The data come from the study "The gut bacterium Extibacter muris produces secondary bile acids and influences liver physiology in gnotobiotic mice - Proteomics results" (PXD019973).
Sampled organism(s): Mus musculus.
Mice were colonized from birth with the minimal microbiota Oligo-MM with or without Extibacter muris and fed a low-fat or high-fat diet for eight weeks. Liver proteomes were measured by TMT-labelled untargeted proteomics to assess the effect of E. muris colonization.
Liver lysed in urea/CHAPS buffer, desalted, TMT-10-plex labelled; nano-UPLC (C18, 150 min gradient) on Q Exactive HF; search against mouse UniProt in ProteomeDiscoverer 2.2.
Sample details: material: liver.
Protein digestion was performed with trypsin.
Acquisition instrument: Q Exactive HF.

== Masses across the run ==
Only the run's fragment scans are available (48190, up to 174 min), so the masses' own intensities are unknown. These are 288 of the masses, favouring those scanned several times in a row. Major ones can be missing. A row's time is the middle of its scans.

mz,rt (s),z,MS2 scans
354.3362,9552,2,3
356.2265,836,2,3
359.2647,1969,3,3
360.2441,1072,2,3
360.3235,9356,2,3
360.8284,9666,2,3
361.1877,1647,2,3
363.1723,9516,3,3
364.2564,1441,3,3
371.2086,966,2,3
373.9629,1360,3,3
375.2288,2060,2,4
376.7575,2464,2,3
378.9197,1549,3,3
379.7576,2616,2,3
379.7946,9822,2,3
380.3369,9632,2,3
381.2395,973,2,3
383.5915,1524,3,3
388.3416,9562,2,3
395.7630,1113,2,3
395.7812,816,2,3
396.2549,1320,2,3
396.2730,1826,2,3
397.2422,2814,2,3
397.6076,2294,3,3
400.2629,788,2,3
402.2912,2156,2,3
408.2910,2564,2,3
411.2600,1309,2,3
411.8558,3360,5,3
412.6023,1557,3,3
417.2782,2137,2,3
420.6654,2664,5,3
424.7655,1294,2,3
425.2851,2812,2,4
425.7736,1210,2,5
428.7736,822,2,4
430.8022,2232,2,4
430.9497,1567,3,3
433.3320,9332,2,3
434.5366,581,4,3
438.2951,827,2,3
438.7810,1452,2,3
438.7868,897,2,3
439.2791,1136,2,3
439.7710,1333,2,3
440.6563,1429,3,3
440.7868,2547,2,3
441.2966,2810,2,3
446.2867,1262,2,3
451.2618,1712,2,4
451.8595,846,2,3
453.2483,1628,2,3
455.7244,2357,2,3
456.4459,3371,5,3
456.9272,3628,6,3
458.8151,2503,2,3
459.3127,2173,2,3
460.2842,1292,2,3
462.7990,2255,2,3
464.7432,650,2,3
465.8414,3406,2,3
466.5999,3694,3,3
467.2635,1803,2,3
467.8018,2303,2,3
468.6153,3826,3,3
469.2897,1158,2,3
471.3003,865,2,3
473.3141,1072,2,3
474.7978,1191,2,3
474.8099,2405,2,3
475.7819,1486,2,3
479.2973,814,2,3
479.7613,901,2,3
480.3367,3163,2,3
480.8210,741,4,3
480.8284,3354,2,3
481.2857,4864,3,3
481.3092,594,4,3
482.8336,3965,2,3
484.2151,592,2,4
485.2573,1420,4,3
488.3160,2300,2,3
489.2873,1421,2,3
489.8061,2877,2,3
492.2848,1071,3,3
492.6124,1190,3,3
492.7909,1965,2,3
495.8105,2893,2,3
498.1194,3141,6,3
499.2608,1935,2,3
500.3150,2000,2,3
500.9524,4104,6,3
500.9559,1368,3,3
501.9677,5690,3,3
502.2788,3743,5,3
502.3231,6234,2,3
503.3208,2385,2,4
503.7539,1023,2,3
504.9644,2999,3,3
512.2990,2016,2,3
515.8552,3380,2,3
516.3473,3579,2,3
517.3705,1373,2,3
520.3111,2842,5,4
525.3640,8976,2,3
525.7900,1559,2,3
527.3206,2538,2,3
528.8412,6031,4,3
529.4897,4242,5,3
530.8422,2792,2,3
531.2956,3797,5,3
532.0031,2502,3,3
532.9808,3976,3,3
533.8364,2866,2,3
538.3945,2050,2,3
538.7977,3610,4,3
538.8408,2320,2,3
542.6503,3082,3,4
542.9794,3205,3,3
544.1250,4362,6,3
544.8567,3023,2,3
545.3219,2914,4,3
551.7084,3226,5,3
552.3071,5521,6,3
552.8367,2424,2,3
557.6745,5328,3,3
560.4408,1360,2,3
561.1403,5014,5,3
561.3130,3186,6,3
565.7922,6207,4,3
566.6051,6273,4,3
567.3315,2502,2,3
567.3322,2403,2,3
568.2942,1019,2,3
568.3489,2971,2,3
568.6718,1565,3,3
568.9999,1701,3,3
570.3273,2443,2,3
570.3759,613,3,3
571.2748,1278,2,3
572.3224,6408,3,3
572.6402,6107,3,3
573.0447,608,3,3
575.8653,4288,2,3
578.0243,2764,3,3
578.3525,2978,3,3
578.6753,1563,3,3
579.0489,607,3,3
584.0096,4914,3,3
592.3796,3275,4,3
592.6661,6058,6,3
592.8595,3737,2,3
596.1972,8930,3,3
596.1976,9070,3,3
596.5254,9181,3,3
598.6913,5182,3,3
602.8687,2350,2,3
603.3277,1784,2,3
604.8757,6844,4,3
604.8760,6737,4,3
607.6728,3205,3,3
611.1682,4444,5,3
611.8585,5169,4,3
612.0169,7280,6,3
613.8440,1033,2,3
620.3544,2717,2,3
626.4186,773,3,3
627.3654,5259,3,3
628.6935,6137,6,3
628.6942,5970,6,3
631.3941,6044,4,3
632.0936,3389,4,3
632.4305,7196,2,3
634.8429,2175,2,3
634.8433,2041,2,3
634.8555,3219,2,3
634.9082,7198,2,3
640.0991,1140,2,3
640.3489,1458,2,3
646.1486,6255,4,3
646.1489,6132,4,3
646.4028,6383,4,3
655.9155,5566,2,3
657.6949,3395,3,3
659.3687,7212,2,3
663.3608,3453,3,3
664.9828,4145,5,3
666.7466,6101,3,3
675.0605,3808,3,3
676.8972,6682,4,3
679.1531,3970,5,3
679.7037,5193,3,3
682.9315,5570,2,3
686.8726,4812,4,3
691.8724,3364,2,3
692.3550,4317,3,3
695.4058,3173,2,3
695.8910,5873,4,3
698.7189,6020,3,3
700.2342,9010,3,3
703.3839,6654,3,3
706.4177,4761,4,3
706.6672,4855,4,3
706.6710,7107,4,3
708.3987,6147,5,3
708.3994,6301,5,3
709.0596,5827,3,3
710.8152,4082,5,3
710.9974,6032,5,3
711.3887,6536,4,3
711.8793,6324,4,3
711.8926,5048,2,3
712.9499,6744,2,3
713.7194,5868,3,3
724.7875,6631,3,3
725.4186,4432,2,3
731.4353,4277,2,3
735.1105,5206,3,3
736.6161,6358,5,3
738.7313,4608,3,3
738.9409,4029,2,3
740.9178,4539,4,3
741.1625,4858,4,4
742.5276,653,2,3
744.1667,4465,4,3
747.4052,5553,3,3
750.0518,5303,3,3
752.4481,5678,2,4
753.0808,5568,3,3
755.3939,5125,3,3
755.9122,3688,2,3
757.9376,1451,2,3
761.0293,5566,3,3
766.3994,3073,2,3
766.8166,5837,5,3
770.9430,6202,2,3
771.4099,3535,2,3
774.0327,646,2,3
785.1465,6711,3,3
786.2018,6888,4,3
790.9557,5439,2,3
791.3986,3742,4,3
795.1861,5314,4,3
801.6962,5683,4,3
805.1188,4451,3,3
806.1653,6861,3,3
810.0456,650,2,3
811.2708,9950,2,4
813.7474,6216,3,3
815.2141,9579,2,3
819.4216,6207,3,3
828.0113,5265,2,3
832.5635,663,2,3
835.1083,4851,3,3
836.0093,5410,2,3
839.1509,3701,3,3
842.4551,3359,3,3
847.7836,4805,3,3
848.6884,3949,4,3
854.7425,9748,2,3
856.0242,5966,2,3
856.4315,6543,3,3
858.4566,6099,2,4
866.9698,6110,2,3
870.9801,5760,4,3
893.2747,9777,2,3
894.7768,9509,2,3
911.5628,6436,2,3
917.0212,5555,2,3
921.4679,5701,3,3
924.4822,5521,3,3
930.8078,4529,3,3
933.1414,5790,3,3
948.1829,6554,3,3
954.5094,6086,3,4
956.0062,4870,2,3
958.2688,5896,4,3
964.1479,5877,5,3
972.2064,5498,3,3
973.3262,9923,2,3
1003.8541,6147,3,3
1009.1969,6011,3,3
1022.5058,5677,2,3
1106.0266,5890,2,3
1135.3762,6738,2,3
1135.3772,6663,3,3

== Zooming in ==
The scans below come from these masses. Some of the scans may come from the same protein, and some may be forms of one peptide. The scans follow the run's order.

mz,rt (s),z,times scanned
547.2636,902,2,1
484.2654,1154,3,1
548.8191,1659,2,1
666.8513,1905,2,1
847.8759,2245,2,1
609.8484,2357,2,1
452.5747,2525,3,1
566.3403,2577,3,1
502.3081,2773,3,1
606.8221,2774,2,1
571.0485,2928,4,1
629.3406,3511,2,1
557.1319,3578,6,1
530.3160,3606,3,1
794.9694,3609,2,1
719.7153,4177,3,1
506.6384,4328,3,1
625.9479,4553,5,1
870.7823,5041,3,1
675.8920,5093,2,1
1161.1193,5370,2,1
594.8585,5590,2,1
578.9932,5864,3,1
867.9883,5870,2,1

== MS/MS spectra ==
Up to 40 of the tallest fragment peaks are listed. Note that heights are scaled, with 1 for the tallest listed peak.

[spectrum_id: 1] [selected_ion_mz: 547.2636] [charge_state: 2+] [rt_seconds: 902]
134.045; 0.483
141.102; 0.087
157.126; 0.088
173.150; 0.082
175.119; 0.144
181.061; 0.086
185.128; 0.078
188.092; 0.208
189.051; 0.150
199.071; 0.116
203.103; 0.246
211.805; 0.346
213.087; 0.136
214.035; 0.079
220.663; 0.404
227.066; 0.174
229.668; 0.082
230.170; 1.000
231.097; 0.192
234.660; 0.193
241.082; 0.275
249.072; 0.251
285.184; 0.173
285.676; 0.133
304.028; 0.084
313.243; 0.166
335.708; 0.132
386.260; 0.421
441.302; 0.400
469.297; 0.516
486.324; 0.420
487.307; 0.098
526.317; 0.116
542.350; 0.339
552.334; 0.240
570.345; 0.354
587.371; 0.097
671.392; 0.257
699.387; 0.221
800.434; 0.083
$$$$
Annotation:
y1+ +D: 134.045
y2+ +D: 249.072
b2+ +QK(tmt): 486.324
b3+ +T: 587.371
b2-NH3+: 469.297
b3-NH3+: 570.345
b4-NH3+: 699.387
whole tag: 230.170
Proposed peptide: QK(tmt)TEEDD, probability 95%
From: Prothymosin alpha (Ptma, P26350)

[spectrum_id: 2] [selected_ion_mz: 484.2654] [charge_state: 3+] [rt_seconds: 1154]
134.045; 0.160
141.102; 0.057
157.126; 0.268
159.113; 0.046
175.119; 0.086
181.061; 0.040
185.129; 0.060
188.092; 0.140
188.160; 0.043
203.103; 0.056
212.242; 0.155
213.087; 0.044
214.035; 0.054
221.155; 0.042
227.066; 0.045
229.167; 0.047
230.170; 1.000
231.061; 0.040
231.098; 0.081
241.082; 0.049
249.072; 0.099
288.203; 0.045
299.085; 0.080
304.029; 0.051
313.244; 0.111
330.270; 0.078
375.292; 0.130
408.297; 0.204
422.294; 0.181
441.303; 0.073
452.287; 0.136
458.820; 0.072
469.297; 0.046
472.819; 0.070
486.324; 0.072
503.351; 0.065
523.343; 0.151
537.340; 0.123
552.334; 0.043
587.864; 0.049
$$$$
Annotation:
y1+ +D: 134.045
y2+ +D: 249.072
b2+ +K(tmt)Q: 486.324
b3++ +K(tmt): 422.294
b4++ +T: 472.819
b5++ +E: 537.340
y2-H2O+: 231.061
b2-NH3+: 469.297
a1+: 330.270
whole tag: 230.170
Proposed peptide: K(tmt)QK(tmt)TEEDD, probability 45%; else (tmt)-KQK(tmt)TEEDD, probability 45%
From: Prothymosin alpha (Ptma, P26350)

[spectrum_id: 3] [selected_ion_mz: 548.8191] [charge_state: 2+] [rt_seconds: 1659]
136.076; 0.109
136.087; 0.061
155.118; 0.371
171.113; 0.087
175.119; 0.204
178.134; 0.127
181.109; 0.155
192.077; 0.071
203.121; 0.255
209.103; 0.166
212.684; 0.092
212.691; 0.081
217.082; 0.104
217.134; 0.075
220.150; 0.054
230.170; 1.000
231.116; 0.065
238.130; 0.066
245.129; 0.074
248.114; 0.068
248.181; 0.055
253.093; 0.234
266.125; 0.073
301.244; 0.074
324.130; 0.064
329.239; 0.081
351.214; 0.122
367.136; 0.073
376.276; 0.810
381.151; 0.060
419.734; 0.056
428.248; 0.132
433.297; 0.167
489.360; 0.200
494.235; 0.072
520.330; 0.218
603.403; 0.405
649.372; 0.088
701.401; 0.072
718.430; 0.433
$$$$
Annotation:
y1+ +K(tmt): 376.276
y2+ +L: 489.360
y3+ +N: 603.403
y4+ +D: 718.430
y5++ +H: 428.248
b2+ +LG: 171.113
b5+ +AHD: 494.235
y4-NH3+: 701.401
y5-NH3++: 419.734
internal GAH: 266.125
internal AHD: 324.130
internal HDN: 367.136
internal GAHD: 381.151
whole tag: 230.170
Proposed peptide: LGAHDNLK(tmt), probability 99%
From: Fatty acid-binding protein, intestinal (Fabp2, P55050)

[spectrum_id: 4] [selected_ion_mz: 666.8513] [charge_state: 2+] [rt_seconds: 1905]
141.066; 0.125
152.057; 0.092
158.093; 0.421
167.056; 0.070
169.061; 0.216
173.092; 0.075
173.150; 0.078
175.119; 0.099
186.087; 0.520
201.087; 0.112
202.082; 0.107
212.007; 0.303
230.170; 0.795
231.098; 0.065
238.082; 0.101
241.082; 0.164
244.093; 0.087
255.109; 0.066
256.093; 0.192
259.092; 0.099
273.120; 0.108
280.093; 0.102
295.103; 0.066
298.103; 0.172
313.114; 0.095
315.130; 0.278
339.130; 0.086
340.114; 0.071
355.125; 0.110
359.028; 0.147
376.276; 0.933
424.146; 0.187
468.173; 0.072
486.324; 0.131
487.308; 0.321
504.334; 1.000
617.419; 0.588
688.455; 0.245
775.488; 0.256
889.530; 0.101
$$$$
Annotation:
y1+ +K(tmt): 376.276
y2+ +Q: 504.334
y3+ +I: 617.419
y4+ +A: 688.455
y5+ +S: 775.488
y6+ +N: 889.530
b2+ +NA: 186.087
b3+ +E: 315.130
y2-H2O+: 486.324
y2-NH3+: 487.308
b2-NH3+: 169.061
b3-NH3+: 298.103
a2+: 158.093
internal AE-CO: 173.092
internal AE: 201.087
internal NS: 202.082
internal EE-CO: 231.098
internal EE-H2O: 241.082
internal EN: 244.093
internal NSA-H2O: 255.109
internal EE: 259.092
internal NSA: 273.120
whole tag: 230.170
Proposed peptide: NAEENSAIQK(tmt), probability 99%
From: Mannose-binding protein C (Mbl2, P41317)

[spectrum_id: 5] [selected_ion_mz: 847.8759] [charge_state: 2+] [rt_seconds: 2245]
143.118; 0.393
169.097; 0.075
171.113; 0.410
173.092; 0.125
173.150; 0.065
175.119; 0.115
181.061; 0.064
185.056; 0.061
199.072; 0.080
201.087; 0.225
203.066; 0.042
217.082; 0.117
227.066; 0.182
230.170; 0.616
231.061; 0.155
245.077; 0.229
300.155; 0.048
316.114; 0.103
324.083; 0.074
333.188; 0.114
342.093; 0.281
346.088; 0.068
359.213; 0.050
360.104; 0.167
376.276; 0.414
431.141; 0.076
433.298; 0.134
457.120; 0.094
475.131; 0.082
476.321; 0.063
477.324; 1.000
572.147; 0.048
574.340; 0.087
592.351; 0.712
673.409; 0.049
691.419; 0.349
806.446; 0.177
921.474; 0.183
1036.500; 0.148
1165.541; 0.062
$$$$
Annotation:
y1+ +K(tmt): 376.276
y2+ +T: 477.324
y3+ +D: 592.351
y4+ +V: 691.419
y5+ +D: 806.446
y6+ +D: 921.474
y7+ +D: 1036.500
y8+ +E: 1165.541
b2+ +VA: 171.113
b3+ +E: 300.155
y3-H2O+: 574.340
y4-H2O+: 673.409
a2+: 143.118
internal AE-CO: 173.092
internal DT-H2O: 199.072
internal AE: 201.087
internal DD-CO: 203.066
internal DT: 217.082
internal ED-H2O: 227.066
internal DD: 231.061
internal ED: 245.077
internal AED: 316.114
internal EDD-H2O: 342.093
internal DDD: 346.088
internal EDD: 360.104
internal AEDD: 431.141
internal DDED: 475.131
whole tag: 230.170
Proposed peptide: VAEDDEDDDVDTK(tmt), probability 99%
From: Prothymosin alpha (Ptma, P26350)

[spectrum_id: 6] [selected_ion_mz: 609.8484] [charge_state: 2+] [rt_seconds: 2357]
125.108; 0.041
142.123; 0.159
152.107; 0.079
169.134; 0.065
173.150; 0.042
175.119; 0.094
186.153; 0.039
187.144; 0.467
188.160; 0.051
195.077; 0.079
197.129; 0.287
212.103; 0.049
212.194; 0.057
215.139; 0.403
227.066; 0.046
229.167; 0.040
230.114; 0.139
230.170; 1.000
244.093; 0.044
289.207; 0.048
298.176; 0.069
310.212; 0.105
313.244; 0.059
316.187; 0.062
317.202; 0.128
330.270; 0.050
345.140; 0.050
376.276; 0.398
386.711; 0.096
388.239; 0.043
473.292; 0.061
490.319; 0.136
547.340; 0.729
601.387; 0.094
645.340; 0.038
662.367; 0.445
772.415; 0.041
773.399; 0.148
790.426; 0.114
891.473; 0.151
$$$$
Annotation:
y1+ +K(tmt): 376.276
y2+ +N: 490.319
y3+ +G: 547.340
y4+ +D: 662.367
y5+ +Q: 790.426
y6+ +T: 891.473
b2+ +LT: 215.139
y2-NH3+: 473.292
y4-NH3+: 645.340
y5-H2O+: 772.415
y5-NH3+: 773.399
y5-H2O++: 386.711
b2-H2O+: 197.129
b3-H2O+: 310.212
a2+: 187.144
internal TQ-H2O: 212.103
internal TQ: 230.114
internal QD: 244.093
internal TIT-H2O: 298.176
internal TIT: 316.187
internal TQD: 345.140
whole tag: 230.170
Proposed peptide: LTITQDGNK(tmt), probability 99%
From: Fatty acid-binding protein, intestinal (Fabp2, P55050)

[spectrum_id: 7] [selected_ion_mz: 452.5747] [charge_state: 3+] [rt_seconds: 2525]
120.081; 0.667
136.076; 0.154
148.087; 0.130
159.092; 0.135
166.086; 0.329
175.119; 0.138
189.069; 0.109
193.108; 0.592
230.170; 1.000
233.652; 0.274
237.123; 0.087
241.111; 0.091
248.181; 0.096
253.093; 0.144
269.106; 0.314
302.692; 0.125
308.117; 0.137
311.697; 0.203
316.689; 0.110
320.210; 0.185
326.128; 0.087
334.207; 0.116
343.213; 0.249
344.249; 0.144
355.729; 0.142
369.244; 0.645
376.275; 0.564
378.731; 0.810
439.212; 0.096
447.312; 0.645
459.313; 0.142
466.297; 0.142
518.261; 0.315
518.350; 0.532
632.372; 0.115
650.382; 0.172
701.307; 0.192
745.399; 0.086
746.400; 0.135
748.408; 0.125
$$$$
Annotation:
y1+ +K(tmt): 376.275
y2+ +A: 447.312
y3+ +A: 518.350
b2+ +HM: 269.106
b3+ +G: 326.128
b4+ +L: 439.212
b6+ +FD: 701.307
b3-H2O+: 308.117
a2+: 241.111
F immonium: 120.081
whole tag: 230.170
Proposed peptide: HMGLFDHAAK(tmt), probability 99%
From: Isocitrate dehydrogenase [NAD] subunit alpha, mitochondrial (Idh3a, Q9D6R2)

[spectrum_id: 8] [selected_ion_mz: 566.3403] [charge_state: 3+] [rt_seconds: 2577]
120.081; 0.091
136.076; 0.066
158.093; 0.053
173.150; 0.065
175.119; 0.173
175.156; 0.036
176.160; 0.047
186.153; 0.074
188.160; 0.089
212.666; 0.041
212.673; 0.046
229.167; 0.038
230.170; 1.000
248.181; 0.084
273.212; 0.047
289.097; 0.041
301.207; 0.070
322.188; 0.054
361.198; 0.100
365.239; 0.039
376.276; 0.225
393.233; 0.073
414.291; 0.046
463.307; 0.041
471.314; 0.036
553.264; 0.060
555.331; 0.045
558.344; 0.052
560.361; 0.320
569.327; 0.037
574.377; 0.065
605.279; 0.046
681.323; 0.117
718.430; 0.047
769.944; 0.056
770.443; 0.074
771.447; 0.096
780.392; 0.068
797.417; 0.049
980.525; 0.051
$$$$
Annotation:
y1+ +K(tmt): 376.276
y2+ +S: 463.307
y3+ +P: 560.361
b1+ +(tmt)-Y: 393.233
b2+ +C(cam): 553.264
b3+ +Q: 681.323
b4+ +V: 780.392
b5++ +K(tmt): 569.327
a1+: 365.239
Y immonium: 136.076
whole tag: 230.170
Proposed peptide: (tmt)-YC(cam)QVK(tmt)PSK(tmt), probability 99%
From: Thiosulfate sulfurtransferase/rhodanese-like domain-containing protein 3 (Tstd3, Q9D0B5)

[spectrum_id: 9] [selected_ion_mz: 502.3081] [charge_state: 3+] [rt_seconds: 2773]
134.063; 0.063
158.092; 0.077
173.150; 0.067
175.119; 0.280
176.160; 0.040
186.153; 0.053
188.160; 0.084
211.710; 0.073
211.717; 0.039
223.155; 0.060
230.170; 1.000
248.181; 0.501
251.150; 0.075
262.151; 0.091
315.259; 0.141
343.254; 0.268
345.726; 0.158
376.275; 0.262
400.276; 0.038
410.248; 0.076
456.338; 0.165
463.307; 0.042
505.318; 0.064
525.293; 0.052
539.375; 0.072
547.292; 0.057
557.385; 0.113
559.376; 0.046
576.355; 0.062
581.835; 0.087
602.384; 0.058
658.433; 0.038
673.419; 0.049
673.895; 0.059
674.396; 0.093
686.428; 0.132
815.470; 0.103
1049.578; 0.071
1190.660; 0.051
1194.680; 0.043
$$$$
Annotation:
y1+ +R: 175.119
y4++ +ASK(tmt): 345.726
y5++ +E: 410.248
y7+ +TE: 1049.578
y7++: 525.293
y8++ +I: 581.835
b1+ +(tmt)-L: 343.254
b2+ +I: 456.338
b3+ +T: 557.385
b4+ +E: 686.428
b5+ +E: 815.470
y1-NH3+: 158.092
y3-NH3+: 602.384
y4-NH3+: 673.419
b3-H2O+: 539.375
a1+: 315.259
a4+: 658.433
whole tag: 230.170
Proposed peptide: (tmt)-LITEEASK(tmt)R, probability 99%
From: Isocitrate dehydrogenase [NAD] subunit alpha, mitochondrial (Idh3a, Q9D6R2)

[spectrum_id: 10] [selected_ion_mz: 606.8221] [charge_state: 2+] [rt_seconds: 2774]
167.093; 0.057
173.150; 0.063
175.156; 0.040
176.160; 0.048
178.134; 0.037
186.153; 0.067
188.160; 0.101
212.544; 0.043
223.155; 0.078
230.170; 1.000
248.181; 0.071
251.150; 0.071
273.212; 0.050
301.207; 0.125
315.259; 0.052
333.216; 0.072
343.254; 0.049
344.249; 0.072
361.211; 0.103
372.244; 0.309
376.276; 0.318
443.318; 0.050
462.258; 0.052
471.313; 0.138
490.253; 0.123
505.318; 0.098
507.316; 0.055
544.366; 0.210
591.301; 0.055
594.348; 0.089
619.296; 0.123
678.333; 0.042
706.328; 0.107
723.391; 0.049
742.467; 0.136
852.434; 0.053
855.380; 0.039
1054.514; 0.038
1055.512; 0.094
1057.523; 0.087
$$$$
Annotation: no ion series assigned
Proposed peptide: unassigned

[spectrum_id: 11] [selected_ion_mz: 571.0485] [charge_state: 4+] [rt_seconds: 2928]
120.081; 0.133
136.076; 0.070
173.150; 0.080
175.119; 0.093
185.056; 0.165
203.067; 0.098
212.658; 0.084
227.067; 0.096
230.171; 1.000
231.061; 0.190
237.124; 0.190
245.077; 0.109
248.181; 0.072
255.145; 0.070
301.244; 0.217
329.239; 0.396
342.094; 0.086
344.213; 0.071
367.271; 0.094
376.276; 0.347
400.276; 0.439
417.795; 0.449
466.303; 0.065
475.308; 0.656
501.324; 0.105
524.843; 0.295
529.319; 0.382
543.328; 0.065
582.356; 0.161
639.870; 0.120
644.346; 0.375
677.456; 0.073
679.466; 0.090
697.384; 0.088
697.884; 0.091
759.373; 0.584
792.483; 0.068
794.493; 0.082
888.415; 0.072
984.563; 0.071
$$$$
Annotation:
y1+ +K(tmt): 376.276
y2++ +K(tmt): 367.271
y3++ +T: 417.795
y4++ +D: 475.308
y5++ +V: 524.843
y6++ +D: 582.356
y7++ +D: 639.870
y8++ +D: 697.384
b1+ +(tmt)-V: 329.239
b2+ +A: 400.276
b3+ +E: 529.319
b4+ +D: 644.346
b5+ +D: 759.373
b6+ +E: 888.415
y4-H2O++: 466.303
a1+: 301.244
a3+: 501.324
internal DD-CO: 203.067
internal ED-H2O: 227.067
internal DD: 231.061
internal ED: 245.077
whole tag: 230.171
y8++ 13C: 697.884
Proposed peptide: (tmt)-VAEDDEDDDVDTK(tmt)K(tmt), probability 99%
From: Prothymosin alpha (Ptma, P26350)

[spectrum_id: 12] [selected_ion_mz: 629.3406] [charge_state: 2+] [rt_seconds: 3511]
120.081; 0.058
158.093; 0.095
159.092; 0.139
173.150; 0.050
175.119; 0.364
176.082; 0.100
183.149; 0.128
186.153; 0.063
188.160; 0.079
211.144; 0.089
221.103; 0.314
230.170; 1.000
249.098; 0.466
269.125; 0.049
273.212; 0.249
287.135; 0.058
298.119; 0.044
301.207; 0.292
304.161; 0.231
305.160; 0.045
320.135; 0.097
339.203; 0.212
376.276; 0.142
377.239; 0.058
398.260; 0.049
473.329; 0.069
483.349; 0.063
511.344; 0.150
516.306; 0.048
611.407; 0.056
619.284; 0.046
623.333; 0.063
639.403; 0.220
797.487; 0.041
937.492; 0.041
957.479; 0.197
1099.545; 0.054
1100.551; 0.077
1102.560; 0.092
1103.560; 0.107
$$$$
Annotation:
y1+ +R: 175.119
y2+ +E: 304.161
y4+ +WE: 619.284
y7+ +PIQ: 957.479
b1+ +(tmt)-A: 301.207
b2+ +P: 398.260
b3+ +I: 511.344
b4+ +Q: 639.403
y1-NH3+: 158.093
y2-NH3+: 287.135
b6-NH3+: 937.492
a1+: 273.212
a3+: 483.349
a4+: 611.407
internal PIQ: 339.203
W immonium: 159.092
whole tag: 230.170
Proposed peptide: (tmt)-APIQWEER, probability 99%
From: Isocitrate dehydrogenase [NAD] subunit alpha, mitochondrial (Idh3a, Q9D6R2)

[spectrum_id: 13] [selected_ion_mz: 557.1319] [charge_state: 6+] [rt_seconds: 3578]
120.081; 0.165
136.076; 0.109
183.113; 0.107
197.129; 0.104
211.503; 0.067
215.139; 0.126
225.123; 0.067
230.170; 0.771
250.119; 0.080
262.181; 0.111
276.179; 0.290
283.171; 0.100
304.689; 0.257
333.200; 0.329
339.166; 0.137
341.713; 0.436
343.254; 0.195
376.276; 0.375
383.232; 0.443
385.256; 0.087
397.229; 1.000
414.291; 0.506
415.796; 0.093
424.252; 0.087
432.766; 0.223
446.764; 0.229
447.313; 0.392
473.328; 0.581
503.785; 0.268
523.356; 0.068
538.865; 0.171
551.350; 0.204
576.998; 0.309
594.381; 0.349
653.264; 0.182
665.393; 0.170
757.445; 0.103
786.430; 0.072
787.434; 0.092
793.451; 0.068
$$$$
Annotation:
y1+ +K(tmt): 376.276
y2+ +P: 473.328
y3++ +K(tmt): 415.796
y5++ +FV: 538.865
y10+++: 576.998
b1+ +(tmt)-L: 343.254
b2+ +A: 414.291
b3+ +H: 551.350
b3++: 276.179
b4++ +G: 304.689
b5+ +G: 665.393
b5++: 333.200
b6+ +Q: 793.451
b6++: 397.229
b7++ +V: 446.764
b8++ +N: 503.785
a3+: 523.356
F immonium: 120.081
whole tag: 230.170
Proposed peptide: (tmt)-LAHGGQVNLDMEDHRDEDFVK(tmt)PK(tmt), probability 99%
From: NSFL1 cofactor p47 (Nsfl1c, Q9CZ44)

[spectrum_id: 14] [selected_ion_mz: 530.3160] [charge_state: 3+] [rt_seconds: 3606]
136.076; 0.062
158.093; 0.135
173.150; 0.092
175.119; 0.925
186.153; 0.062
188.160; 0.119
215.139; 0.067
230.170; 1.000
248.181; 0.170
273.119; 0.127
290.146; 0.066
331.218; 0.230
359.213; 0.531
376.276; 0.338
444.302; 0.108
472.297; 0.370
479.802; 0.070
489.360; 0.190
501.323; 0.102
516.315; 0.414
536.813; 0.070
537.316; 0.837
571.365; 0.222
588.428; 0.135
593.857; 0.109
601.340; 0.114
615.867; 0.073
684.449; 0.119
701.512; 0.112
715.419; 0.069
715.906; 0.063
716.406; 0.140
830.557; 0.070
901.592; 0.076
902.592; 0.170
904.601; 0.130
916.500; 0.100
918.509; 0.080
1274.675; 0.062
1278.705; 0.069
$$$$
Annotation:
y1+ +R: 175.119
y2+ +D: 290.146
y4+ +LI: 516.315
y8++: 615.867
b1+ +(tmt)-E: 359.213
b2+ +L: 472.297
b3+ +E: 601.340
b4++ +K(tmt): 479.802
b5++ +D: 537.316
b6++ +L: 593.857
y1-NH3+: 158.093
y2-NH3+: 273.119
a1+: 331.218
a2+: 444.302
internal LEK(tmt)D: 715.419
whole tag: 230.170
Proposed peptide: (tmt)-ELEK(tmt)DLIDR, probability 99%
From: Pyruvate carboxylase, mitochondrial (Pc, Q05920)

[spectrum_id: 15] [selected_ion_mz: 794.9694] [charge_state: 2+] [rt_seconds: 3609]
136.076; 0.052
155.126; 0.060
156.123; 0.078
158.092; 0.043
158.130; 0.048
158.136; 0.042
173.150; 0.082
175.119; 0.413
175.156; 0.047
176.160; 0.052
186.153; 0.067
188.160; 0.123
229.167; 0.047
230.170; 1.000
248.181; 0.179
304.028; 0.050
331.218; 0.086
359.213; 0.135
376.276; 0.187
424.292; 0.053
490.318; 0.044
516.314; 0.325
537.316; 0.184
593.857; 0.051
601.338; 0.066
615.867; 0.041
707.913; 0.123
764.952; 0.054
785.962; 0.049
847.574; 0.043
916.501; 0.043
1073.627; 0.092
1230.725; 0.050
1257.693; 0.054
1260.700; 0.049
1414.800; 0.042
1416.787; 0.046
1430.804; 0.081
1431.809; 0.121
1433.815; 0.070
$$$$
The same neutral mass as scan 14, in a different charge state and at about the same time. The peaks in common include that scan's b1+, b3+, b5++, b6++, y1+, y4+ and y8++.
Annotation:
y1+ +R: 175.119
y4+ +LID: 516.314
y8+: 1230.725
y8++: 615.867
b1+ +(tmt)-E: 359.213
b3+ +LE: 601.338
b5+ +K(tmt)D: 1073.627
b5++: 537.316
b6++ +L: 593.857
b8++ +ID: 707.913
y1-NH3+: 158.092
a1+: 331.218
precursor-H2O++: 785.962
whole tag: 230.170
Proposed peptide: (tmt)-ELEK(tmt)DLIDR, probability 99%
From: Pyruvate carboxylase, mitochondrial (Pc, Q05920)

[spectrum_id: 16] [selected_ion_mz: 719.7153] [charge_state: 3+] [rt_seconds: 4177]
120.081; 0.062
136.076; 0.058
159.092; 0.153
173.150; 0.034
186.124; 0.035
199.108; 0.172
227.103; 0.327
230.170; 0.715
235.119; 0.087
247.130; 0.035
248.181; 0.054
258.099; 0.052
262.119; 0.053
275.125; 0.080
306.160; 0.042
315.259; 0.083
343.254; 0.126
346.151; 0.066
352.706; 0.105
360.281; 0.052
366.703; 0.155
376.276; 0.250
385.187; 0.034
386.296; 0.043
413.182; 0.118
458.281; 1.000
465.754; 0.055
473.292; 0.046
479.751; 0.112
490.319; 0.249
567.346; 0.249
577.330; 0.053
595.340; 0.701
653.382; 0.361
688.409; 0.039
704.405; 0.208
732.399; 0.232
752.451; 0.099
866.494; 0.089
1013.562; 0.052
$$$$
Annotation:
y1+ +K(tmt): 376.276
y2+ +N: 490.319
y3+ +Y: 653.382
y4+ +V: 752.451
y5+ +N: 866.494
y6+ +F: 1013.562
b1+ +(tmt)-L: 343.254
b2+ +D: 458.281
b3+ +H: 595.340
b4+ +H: 732.399
b4++: 366.703
b6++ +PE: 479.751
y2-NH3+: 473.292
b3-H2O+: 577.330
a1+: 315.259
a3+: 567.346
a4+: 704.405
internal PE-CO: 199.108
internal PE: 227.103
internal HP: 235.119
internal HH-CO: 247.130
internal FN: 262.119
internal HH: 275.125
internal PEW: 413.182
F immonium: 120.081
Y immonium: 136.076
W immonium: 159.092
whole tag: 230.170
Proposed peptide: (tmt)-LDHHPEWFNVYNK(tmt), probability 99%
From: Pterin-4-alpha-carbinolamine dehydratase (Pcbd1, P61458)

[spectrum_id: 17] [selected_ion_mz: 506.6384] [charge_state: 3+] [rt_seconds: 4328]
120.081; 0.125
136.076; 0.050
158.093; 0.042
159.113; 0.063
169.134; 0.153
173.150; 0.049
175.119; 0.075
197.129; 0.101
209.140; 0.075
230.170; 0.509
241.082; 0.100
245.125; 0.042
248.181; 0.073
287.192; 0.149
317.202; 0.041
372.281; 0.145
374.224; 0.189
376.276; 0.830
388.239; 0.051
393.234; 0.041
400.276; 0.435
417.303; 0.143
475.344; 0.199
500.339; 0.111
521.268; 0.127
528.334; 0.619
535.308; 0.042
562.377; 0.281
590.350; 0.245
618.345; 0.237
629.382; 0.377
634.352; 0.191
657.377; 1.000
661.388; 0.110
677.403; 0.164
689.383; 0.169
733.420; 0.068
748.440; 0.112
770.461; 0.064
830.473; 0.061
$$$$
Annotation:
y1+ +K(tmt): 376.276
y2+ +V: 475.344
y3+ +S: 562.377
y4+ +D: 677.403
y5+ +A: 748.440
b1+ +(tmt)-G: 287.192
b2+ +I: 400.276
b3+ +Q: 528.334
b4+ +E: 657.377
b5+ +I: 770.461
a2+: 372.281
a3+: 500.339
a4+: 629.382
whole tag: 230.170
Proposed peptide: (tmt)-GIQEIADSVK(tmt), probability 99%
From: Pyruvate dehydrogenase protein X component, mitochondrial (Pdhx, Q8BKZ9)

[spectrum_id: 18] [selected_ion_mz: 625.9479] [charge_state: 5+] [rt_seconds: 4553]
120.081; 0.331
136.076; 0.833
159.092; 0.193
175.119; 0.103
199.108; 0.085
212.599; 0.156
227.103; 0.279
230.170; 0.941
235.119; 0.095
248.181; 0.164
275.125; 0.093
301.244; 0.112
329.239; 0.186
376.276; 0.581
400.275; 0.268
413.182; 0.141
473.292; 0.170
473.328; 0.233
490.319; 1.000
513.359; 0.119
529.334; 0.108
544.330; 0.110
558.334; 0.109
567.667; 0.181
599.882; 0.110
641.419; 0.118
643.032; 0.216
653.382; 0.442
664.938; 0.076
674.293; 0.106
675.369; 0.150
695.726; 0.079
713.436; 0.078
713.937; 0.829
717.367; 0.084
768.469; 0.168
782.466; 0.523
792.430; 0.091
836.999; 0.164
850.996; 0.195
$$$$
Relative to scan 16, this peptide measures about 968.58 Da heavier. The peaks in common include scan 16's y1+, y2+ and y3+. Shifted by that mass, divided by the ion's charge: scan 16's b4++ to 850.996 (b11++ here).
Annotation:
y1+ +K(tmt): 376.276
y2+ +N: 490.319
y3+ +Y: 653.382
b1+ +(tmt)-V: 329.239
b2+ +A: 400.275
b3+ +L: 513.359
b4+ +Q: 641.419
b7++ +AEK(tmt): 599.882
b9++ +LD: 713.937
b10++ +H: 782.466
b11++ +H: 850.996
b11+++: 567.667
b13+++ +PE: 643.032
y2-NH3+: 473.292
a1+: 301.244
internal PE-CO: 199.108
internal PE: 227.103
internal HP: 235.119
internal HH: 275.125
internal PEW: 413.182
internal PEWFN: 674.293
F immonium: 120.081
Y immonium: 136.076
W immonium: 159.092
whole tag: 230.170
Proposed peptide: (tmt)-VALQAEK(tmt)LDHHPEWFNVYNK(tmt), probability 99%
From: Pterin-4-alpha-carbinolamine dehydratase (Pcbd1, P61458)

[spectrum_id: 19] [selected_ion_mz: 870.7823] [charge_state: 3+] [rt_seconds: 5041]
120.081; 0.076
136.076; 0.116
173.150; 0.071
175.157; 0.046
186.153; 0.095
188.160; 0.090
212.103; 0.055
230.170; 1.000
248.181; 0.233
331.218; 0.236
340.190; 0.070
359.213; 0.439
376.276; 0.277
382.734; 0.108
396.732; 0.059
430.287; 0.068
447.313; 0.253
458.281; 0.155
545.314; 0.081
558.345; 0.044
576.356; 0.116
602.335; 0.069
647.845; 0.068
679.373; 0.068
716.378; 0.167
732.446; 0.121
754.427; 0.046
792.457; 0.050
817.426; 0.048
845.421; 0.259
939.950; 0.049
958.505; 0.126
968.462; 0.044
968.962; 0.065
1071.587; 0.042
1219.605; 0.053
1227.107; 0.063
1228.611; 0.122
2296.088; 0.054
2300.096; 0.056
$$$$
Annotation:
y1+ +K(tmt): 376.276
y2+ +A: 447.313
y3+ +E: 576.356
y5+ +GV: 732.446
b1+ +(tmt)-E: 359.213
b2+ +V: 458.281
b3+ +S: 545.314
b4+ +G: 602.335
b5+ +N: 716.378
b6+ +E: 845.421
b7+ +L: 958.505
b8+ +I: 1071.587
y3-H2O+: 558.345
a1+: 331.218
a2+: 430.287
a6+: 817.426
Y immonium: 136.076
whole tag: 230.170
Proposed peptide: (tmt)-EVSGNELIQTYTYEGVEAK(tmt) with a sodium ion in place of a proton (+21.982 Da); the site is not settled, probability 90%
From: Fatty acid-binding protein, intestinal (Fabp2, P55050)

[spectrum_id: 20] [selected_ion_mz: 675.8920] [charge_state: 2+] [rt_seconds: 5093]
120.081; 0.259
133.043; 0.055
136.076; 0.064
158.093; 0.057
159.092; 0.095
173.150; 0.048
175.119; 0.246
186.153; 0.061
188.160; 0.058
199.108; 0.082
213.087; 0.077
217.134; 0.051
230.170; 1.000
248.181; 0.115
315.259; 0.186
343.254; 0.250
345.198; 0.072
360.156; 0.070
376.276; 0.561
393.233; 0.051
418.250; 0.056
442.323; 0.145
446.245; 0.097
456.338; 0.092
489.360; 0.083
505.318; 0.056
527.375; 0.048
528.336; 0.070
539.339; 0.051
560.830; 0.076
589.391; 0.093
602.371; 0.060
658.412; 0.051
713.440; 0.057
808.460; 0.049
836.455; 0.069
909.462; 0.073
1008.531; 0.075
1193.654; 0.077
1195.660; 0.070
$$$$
Annotation:
y1+ +R: 175.119
y8+: 909.462
y9+ +V: 1008.531
b1+ +(tmt)-L: 343.254
b2+ +V: 442.323
b3+ +F: 589.391
b5+ +SC(cam): 836.455
y1-NH3+: 158.093
b4-H2O+: 658.412
a1+: 315.259
a5+: 808.460
F immonium: 120.081
C(cam) immonium: 133.043
whole tag: 230.170
Proposed peptide: (tmt)-LVFSC(cam)LAGVR, probability 99%
From: Thiosulfate sulfurtransferase/rhodanese-like domain-containing protein 3 (Tstd3, Q9D0B5)

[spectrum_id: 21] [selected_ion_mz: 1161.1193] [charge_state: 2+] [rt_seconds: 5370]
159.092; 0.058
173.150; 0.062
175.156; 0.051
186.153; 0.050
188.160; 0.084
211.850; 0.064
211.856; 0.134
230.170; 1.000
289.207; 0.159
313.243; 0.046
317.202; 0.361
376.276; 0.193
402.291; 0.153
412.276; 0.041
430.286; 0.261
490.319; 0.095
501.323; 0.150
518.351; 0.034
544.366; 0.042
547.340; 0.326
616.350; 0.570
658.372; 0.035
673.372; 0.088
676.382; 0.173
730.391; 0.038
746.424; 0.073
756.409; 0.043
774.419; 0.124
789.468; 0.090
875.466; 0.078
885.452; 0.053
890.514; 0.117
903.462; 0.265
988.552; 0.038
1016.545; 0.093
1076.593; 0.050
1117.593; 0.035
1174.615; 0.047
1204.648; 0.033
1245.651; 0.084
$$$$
Annotation:
y1+ +K(tmt): 376.276
y2+ +N: 490.319
y3+ +G: 547.340
y4+ +E: 676.382
y5+ +I: 789.468
y6+ +T: 890.514
y7+ +W: 1076.593
y9+ +GA: 1204.648
b1+ +(tmt)-S: 317.202
b2+ +L: 430.286
b3+ +A: 501.323
b4+ +D: 616.350
b5+ +G: 673.372
b6+ +T: 774.419
b7+ +E: 903.462
b8+ +L: 1016.545
b9+ +T: 1117.593
b10+ +G: 1174.615
b11+ +A: 1245.651
y4-H2O+: 658.372
b2-H2O+: 412.276
b6-H2O+: 756.409
b7-H2O+: 885.452
a1+: 289.207
a2+: 402.291
a6+: 746.424
a7+: 875.466
a8+: 988.552
W immonium: 159.092
whole tag: 230.170
Proposed peptide: (tmt)-SLADGTELTGAWTIEGNK(tmt), probability 99%
From: Fatty acid-binding protein, intestinal (Fabp2, P55050)

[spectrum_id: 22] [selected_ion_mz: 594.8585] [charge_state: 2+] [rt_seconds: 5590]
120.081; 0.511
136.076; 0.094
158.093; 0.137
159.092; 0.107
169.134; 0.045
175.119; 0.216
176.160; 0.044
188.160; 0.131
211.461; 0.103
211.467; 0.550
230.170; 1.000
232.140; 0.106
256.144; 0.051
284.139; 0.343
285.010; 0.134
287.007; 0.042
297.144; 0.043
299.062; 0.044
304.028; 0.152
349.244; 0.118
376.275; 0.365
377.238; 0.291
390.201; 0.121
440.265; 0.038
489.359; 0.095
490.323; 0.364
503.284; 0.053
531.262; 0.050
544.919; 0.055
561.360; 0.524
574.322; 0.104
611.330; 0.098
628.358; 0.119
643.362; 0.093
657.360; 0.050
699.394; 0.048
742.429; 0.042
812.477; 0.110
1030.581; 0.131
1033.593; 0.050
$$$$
Annotation:
y1+ +R: 175.119
y2+ +G: 232.140
y5+ +PWI: 628.358
y6+ +A: 699.394
y7+ +L: 812.477
b1+ +(tmt)-F: 377.238
b2+ +L: 490.323
b3+ +A: 561.360
y1-NH3+: 158.093
y5-NH3+: 611.330
a1+: 349.244
internal PW-CO: 256.144
internal PW: 284.139
F immonium: 120.081
W immonium: 159.092
whole tag: 230.170
Proposed peptide: (tmt)-FLAPWIGR, probability 99%
From: Cytochrome P450 4A12A (Cyp4a12a, Q91WL5) (or a close relative)

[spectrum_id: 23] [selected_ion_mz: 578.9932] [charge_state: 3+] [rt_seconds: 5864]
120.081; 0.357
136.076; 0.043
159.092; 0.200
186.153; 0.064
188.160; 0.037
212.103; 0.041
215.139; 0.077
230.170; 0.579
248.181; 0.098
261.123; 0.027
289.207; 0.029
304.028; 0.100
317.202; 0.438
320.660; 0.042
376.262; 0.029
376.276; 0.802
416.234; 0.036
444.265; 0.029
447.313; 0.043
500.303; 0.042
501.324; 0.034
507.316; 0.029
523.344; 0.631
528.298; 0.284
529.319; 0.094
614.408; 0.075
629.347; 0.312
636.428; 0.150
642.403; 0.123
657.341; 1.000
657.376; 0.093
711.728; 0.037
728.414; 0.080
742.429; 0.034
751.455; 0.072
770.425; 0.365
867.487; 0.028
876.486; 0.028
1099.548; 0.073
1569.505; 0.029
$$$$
Annotation:
y1+ +K(tmt): 376.276
y2+ +F: 523.344
y3+ +L: 636.428
y4+ +D: 751.455
b1+ +(tmt)-S: 317.202
b3+ +PN: 528.298
b4+ +E: 657.341
b5+ +L: 770.425
b8+ +VDD: 1099.548
a1+: 289.207
a3+: 500.303
a4+: 629.347
a5+: 742.429
internal PN: 212.103
F immonium: 120.081
whole tag: 230.170
Proposed peptide: (tmt)-SPNELVDDLFK(tmt), probability 99%
From: NSFL1 cofactor p47 (Nsfl1c, Q9CZ44)

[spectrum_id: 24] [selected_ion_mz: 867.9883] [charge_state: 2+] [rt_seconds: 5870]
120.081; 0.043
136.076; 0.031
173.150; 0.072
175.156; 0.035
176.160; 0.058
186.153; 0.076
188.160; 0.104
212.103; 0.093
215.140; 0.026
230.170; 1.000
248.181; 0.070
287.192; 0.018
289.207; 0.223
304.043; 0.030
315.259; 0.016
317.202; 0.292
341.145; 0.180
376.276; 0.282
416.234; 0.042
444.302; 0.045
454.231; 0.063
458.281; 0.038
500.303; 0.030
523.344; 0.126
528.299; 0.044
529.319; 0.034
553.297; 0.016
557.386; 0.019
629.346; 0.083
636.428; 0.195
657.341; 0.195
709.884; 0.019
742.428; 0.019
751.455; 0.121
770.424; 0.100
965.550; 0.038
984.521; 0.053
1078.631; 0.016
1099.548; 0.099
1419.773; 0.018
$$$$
Same neutral mass as scan 23, in a different charge state and at about the same time. Recurring here: scan 23's b3+, b4+, b5+, b8+, y1+, y2+, y3+ and y4+.
Annotation:
y1+ +K(tmt): 376.276
y2+ +F: 523.344
y3+ +L: 636.428
y4+ +D: 751.455
y6+ +VD: 965.550
y7+ +L: 1078.631
y10++ +PNE: 709.884
b1+ +(tmt)-S: 317.202
b3+ +PN: 528.299
b4+ +E: 657.341
b5+ +L: 770.424
b7+ +VD: 984.521
b8+ +D: 1099.548
a1+: 289.207
a3+: 500.303
a4+: 629.346
a5+: 742.428
internal PN: 212.103
internal PNE: 341.145
internal PNEL: 454.231
internal PNELV: 553.297
F immonium: 120.081
whole tag: 230.170
Proposed peptide: (tmt)-SPNELVDDLFK(tmt), probability 99%
From: NSFL1 cofactor p47 (Nsfl1c, Q9CZ44)

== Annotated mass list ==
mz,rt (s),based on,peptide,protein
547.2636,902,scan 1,QK(tmt)TEEDD,Ptma
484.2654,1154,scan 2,K(tmt)QK(tmt)TEEDD (site uncertain),Ptma
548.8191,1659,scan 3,LGAHDNLK(tmt),Fabp2
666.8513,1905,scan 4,NAEENSAIQK(tmt),Mbl2
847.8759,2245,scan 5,VAEDDEDDDVDTK(tmt),Ptma
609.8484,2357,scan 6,LTITQDGNK(tmt),Fabp2
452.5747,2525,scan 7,HMGLFDHAAK(tmt),Idh3a
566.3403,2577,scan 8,(tmt)-YC(cam)QVK(tmt)PSK(tmt),Tstd3
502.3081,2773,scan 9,(tmt)-LITEEASK(tmt)R,Idh3a
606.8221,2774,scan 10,no label,-
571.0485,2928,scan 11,(tmt)-VAEDDEDDDVDTK(tmt)K(tmt),Ptma
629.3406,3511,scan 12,(tmt)-APIQWEER,Idh3a
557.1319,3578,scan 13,(tmt)-LAHGGQVNLDMEDHRDEDFVK(tmt)PK(tmt),Nsfl1c
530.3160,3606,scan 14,(tmt)-ELEK(tmt)DLIDR,Pc
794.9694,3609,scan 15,(tmt)-ELEK(tmt)DLIDR,Pc
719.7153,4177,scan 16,(tmt)-LDHHPEWFNVYNK(tmt),Pcbd1
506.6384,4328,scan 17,(tmt)-GIQEIADSVK(tmt),Pdhx
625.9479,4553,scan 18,(tmt)-VALQAEK(tmt)LDHHPEWFNVYNK(tmt),Pcbd1
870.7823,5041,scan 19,(tmt)-EVSGNELIQTYTYEGVEAK(tmt) with a sodium ion in place of a proton (+21.982 Da) (unlocalised),Fabp2
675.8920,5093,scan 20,(tmt)-LVFSC(cam)LAGVR,Tstd3
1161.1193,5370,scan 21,(tmt)-SLADGTELTGAWTIEGNK(tmt),Fabp2
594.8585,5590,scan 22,(tmt)-FLAPWIGR,Cyp4a12a (or a close relative)
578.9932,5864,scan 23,(tmt)-SPNELVDDLFK(tmt),Nsfl1c
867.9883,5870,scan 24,(tmt)-SPNELVDDLFK(tmt),Nsfl1c

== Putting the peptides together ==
- Scans 1, 2, 5 and 11: 4 peptides of Prothymosin alpha (Ptma, P26350). These scans cover residues 91-111 of its 111 residues.
- Scans 3, 6, 19 and 21: 4 peptides of Fatty acid-binding protein, intestinal (Fabp2, P55050). These scans cover residues 31-47, 72-89 and 108-126 of its 132 residues.
- Scans 7, 9 and 12: 3 peptides of Isocitrate dehydrogenase [NAD] subunit alpha, mitochondrial (Idh3a, Q9D6R2). These scans cover residues 59-66, 170-178 and 317-326 of its 366 residues.
- Scans 8 and 20: 2 peptides of Thiosulfate sulfurtransferase/rhodanese-like domain-containing protein 3 (Tstd3, Q9D0B5). These scans cover residues 99-106 and 110-119 of its 157 residues.
- Scans 13, 23 and 24: 2 peptides of NSFL1 cofactor p47 (Nsfl1c, Q9CZ44). These scans cover residues 114-124 and 225-247 of its 370 residues.
- Scans 16 and 18: 2 peptides of Pterin-4-alpha-carbinolamine dehydratase (Pcbd1, P61458). These scans cover residues 53-72 of its 104 residues.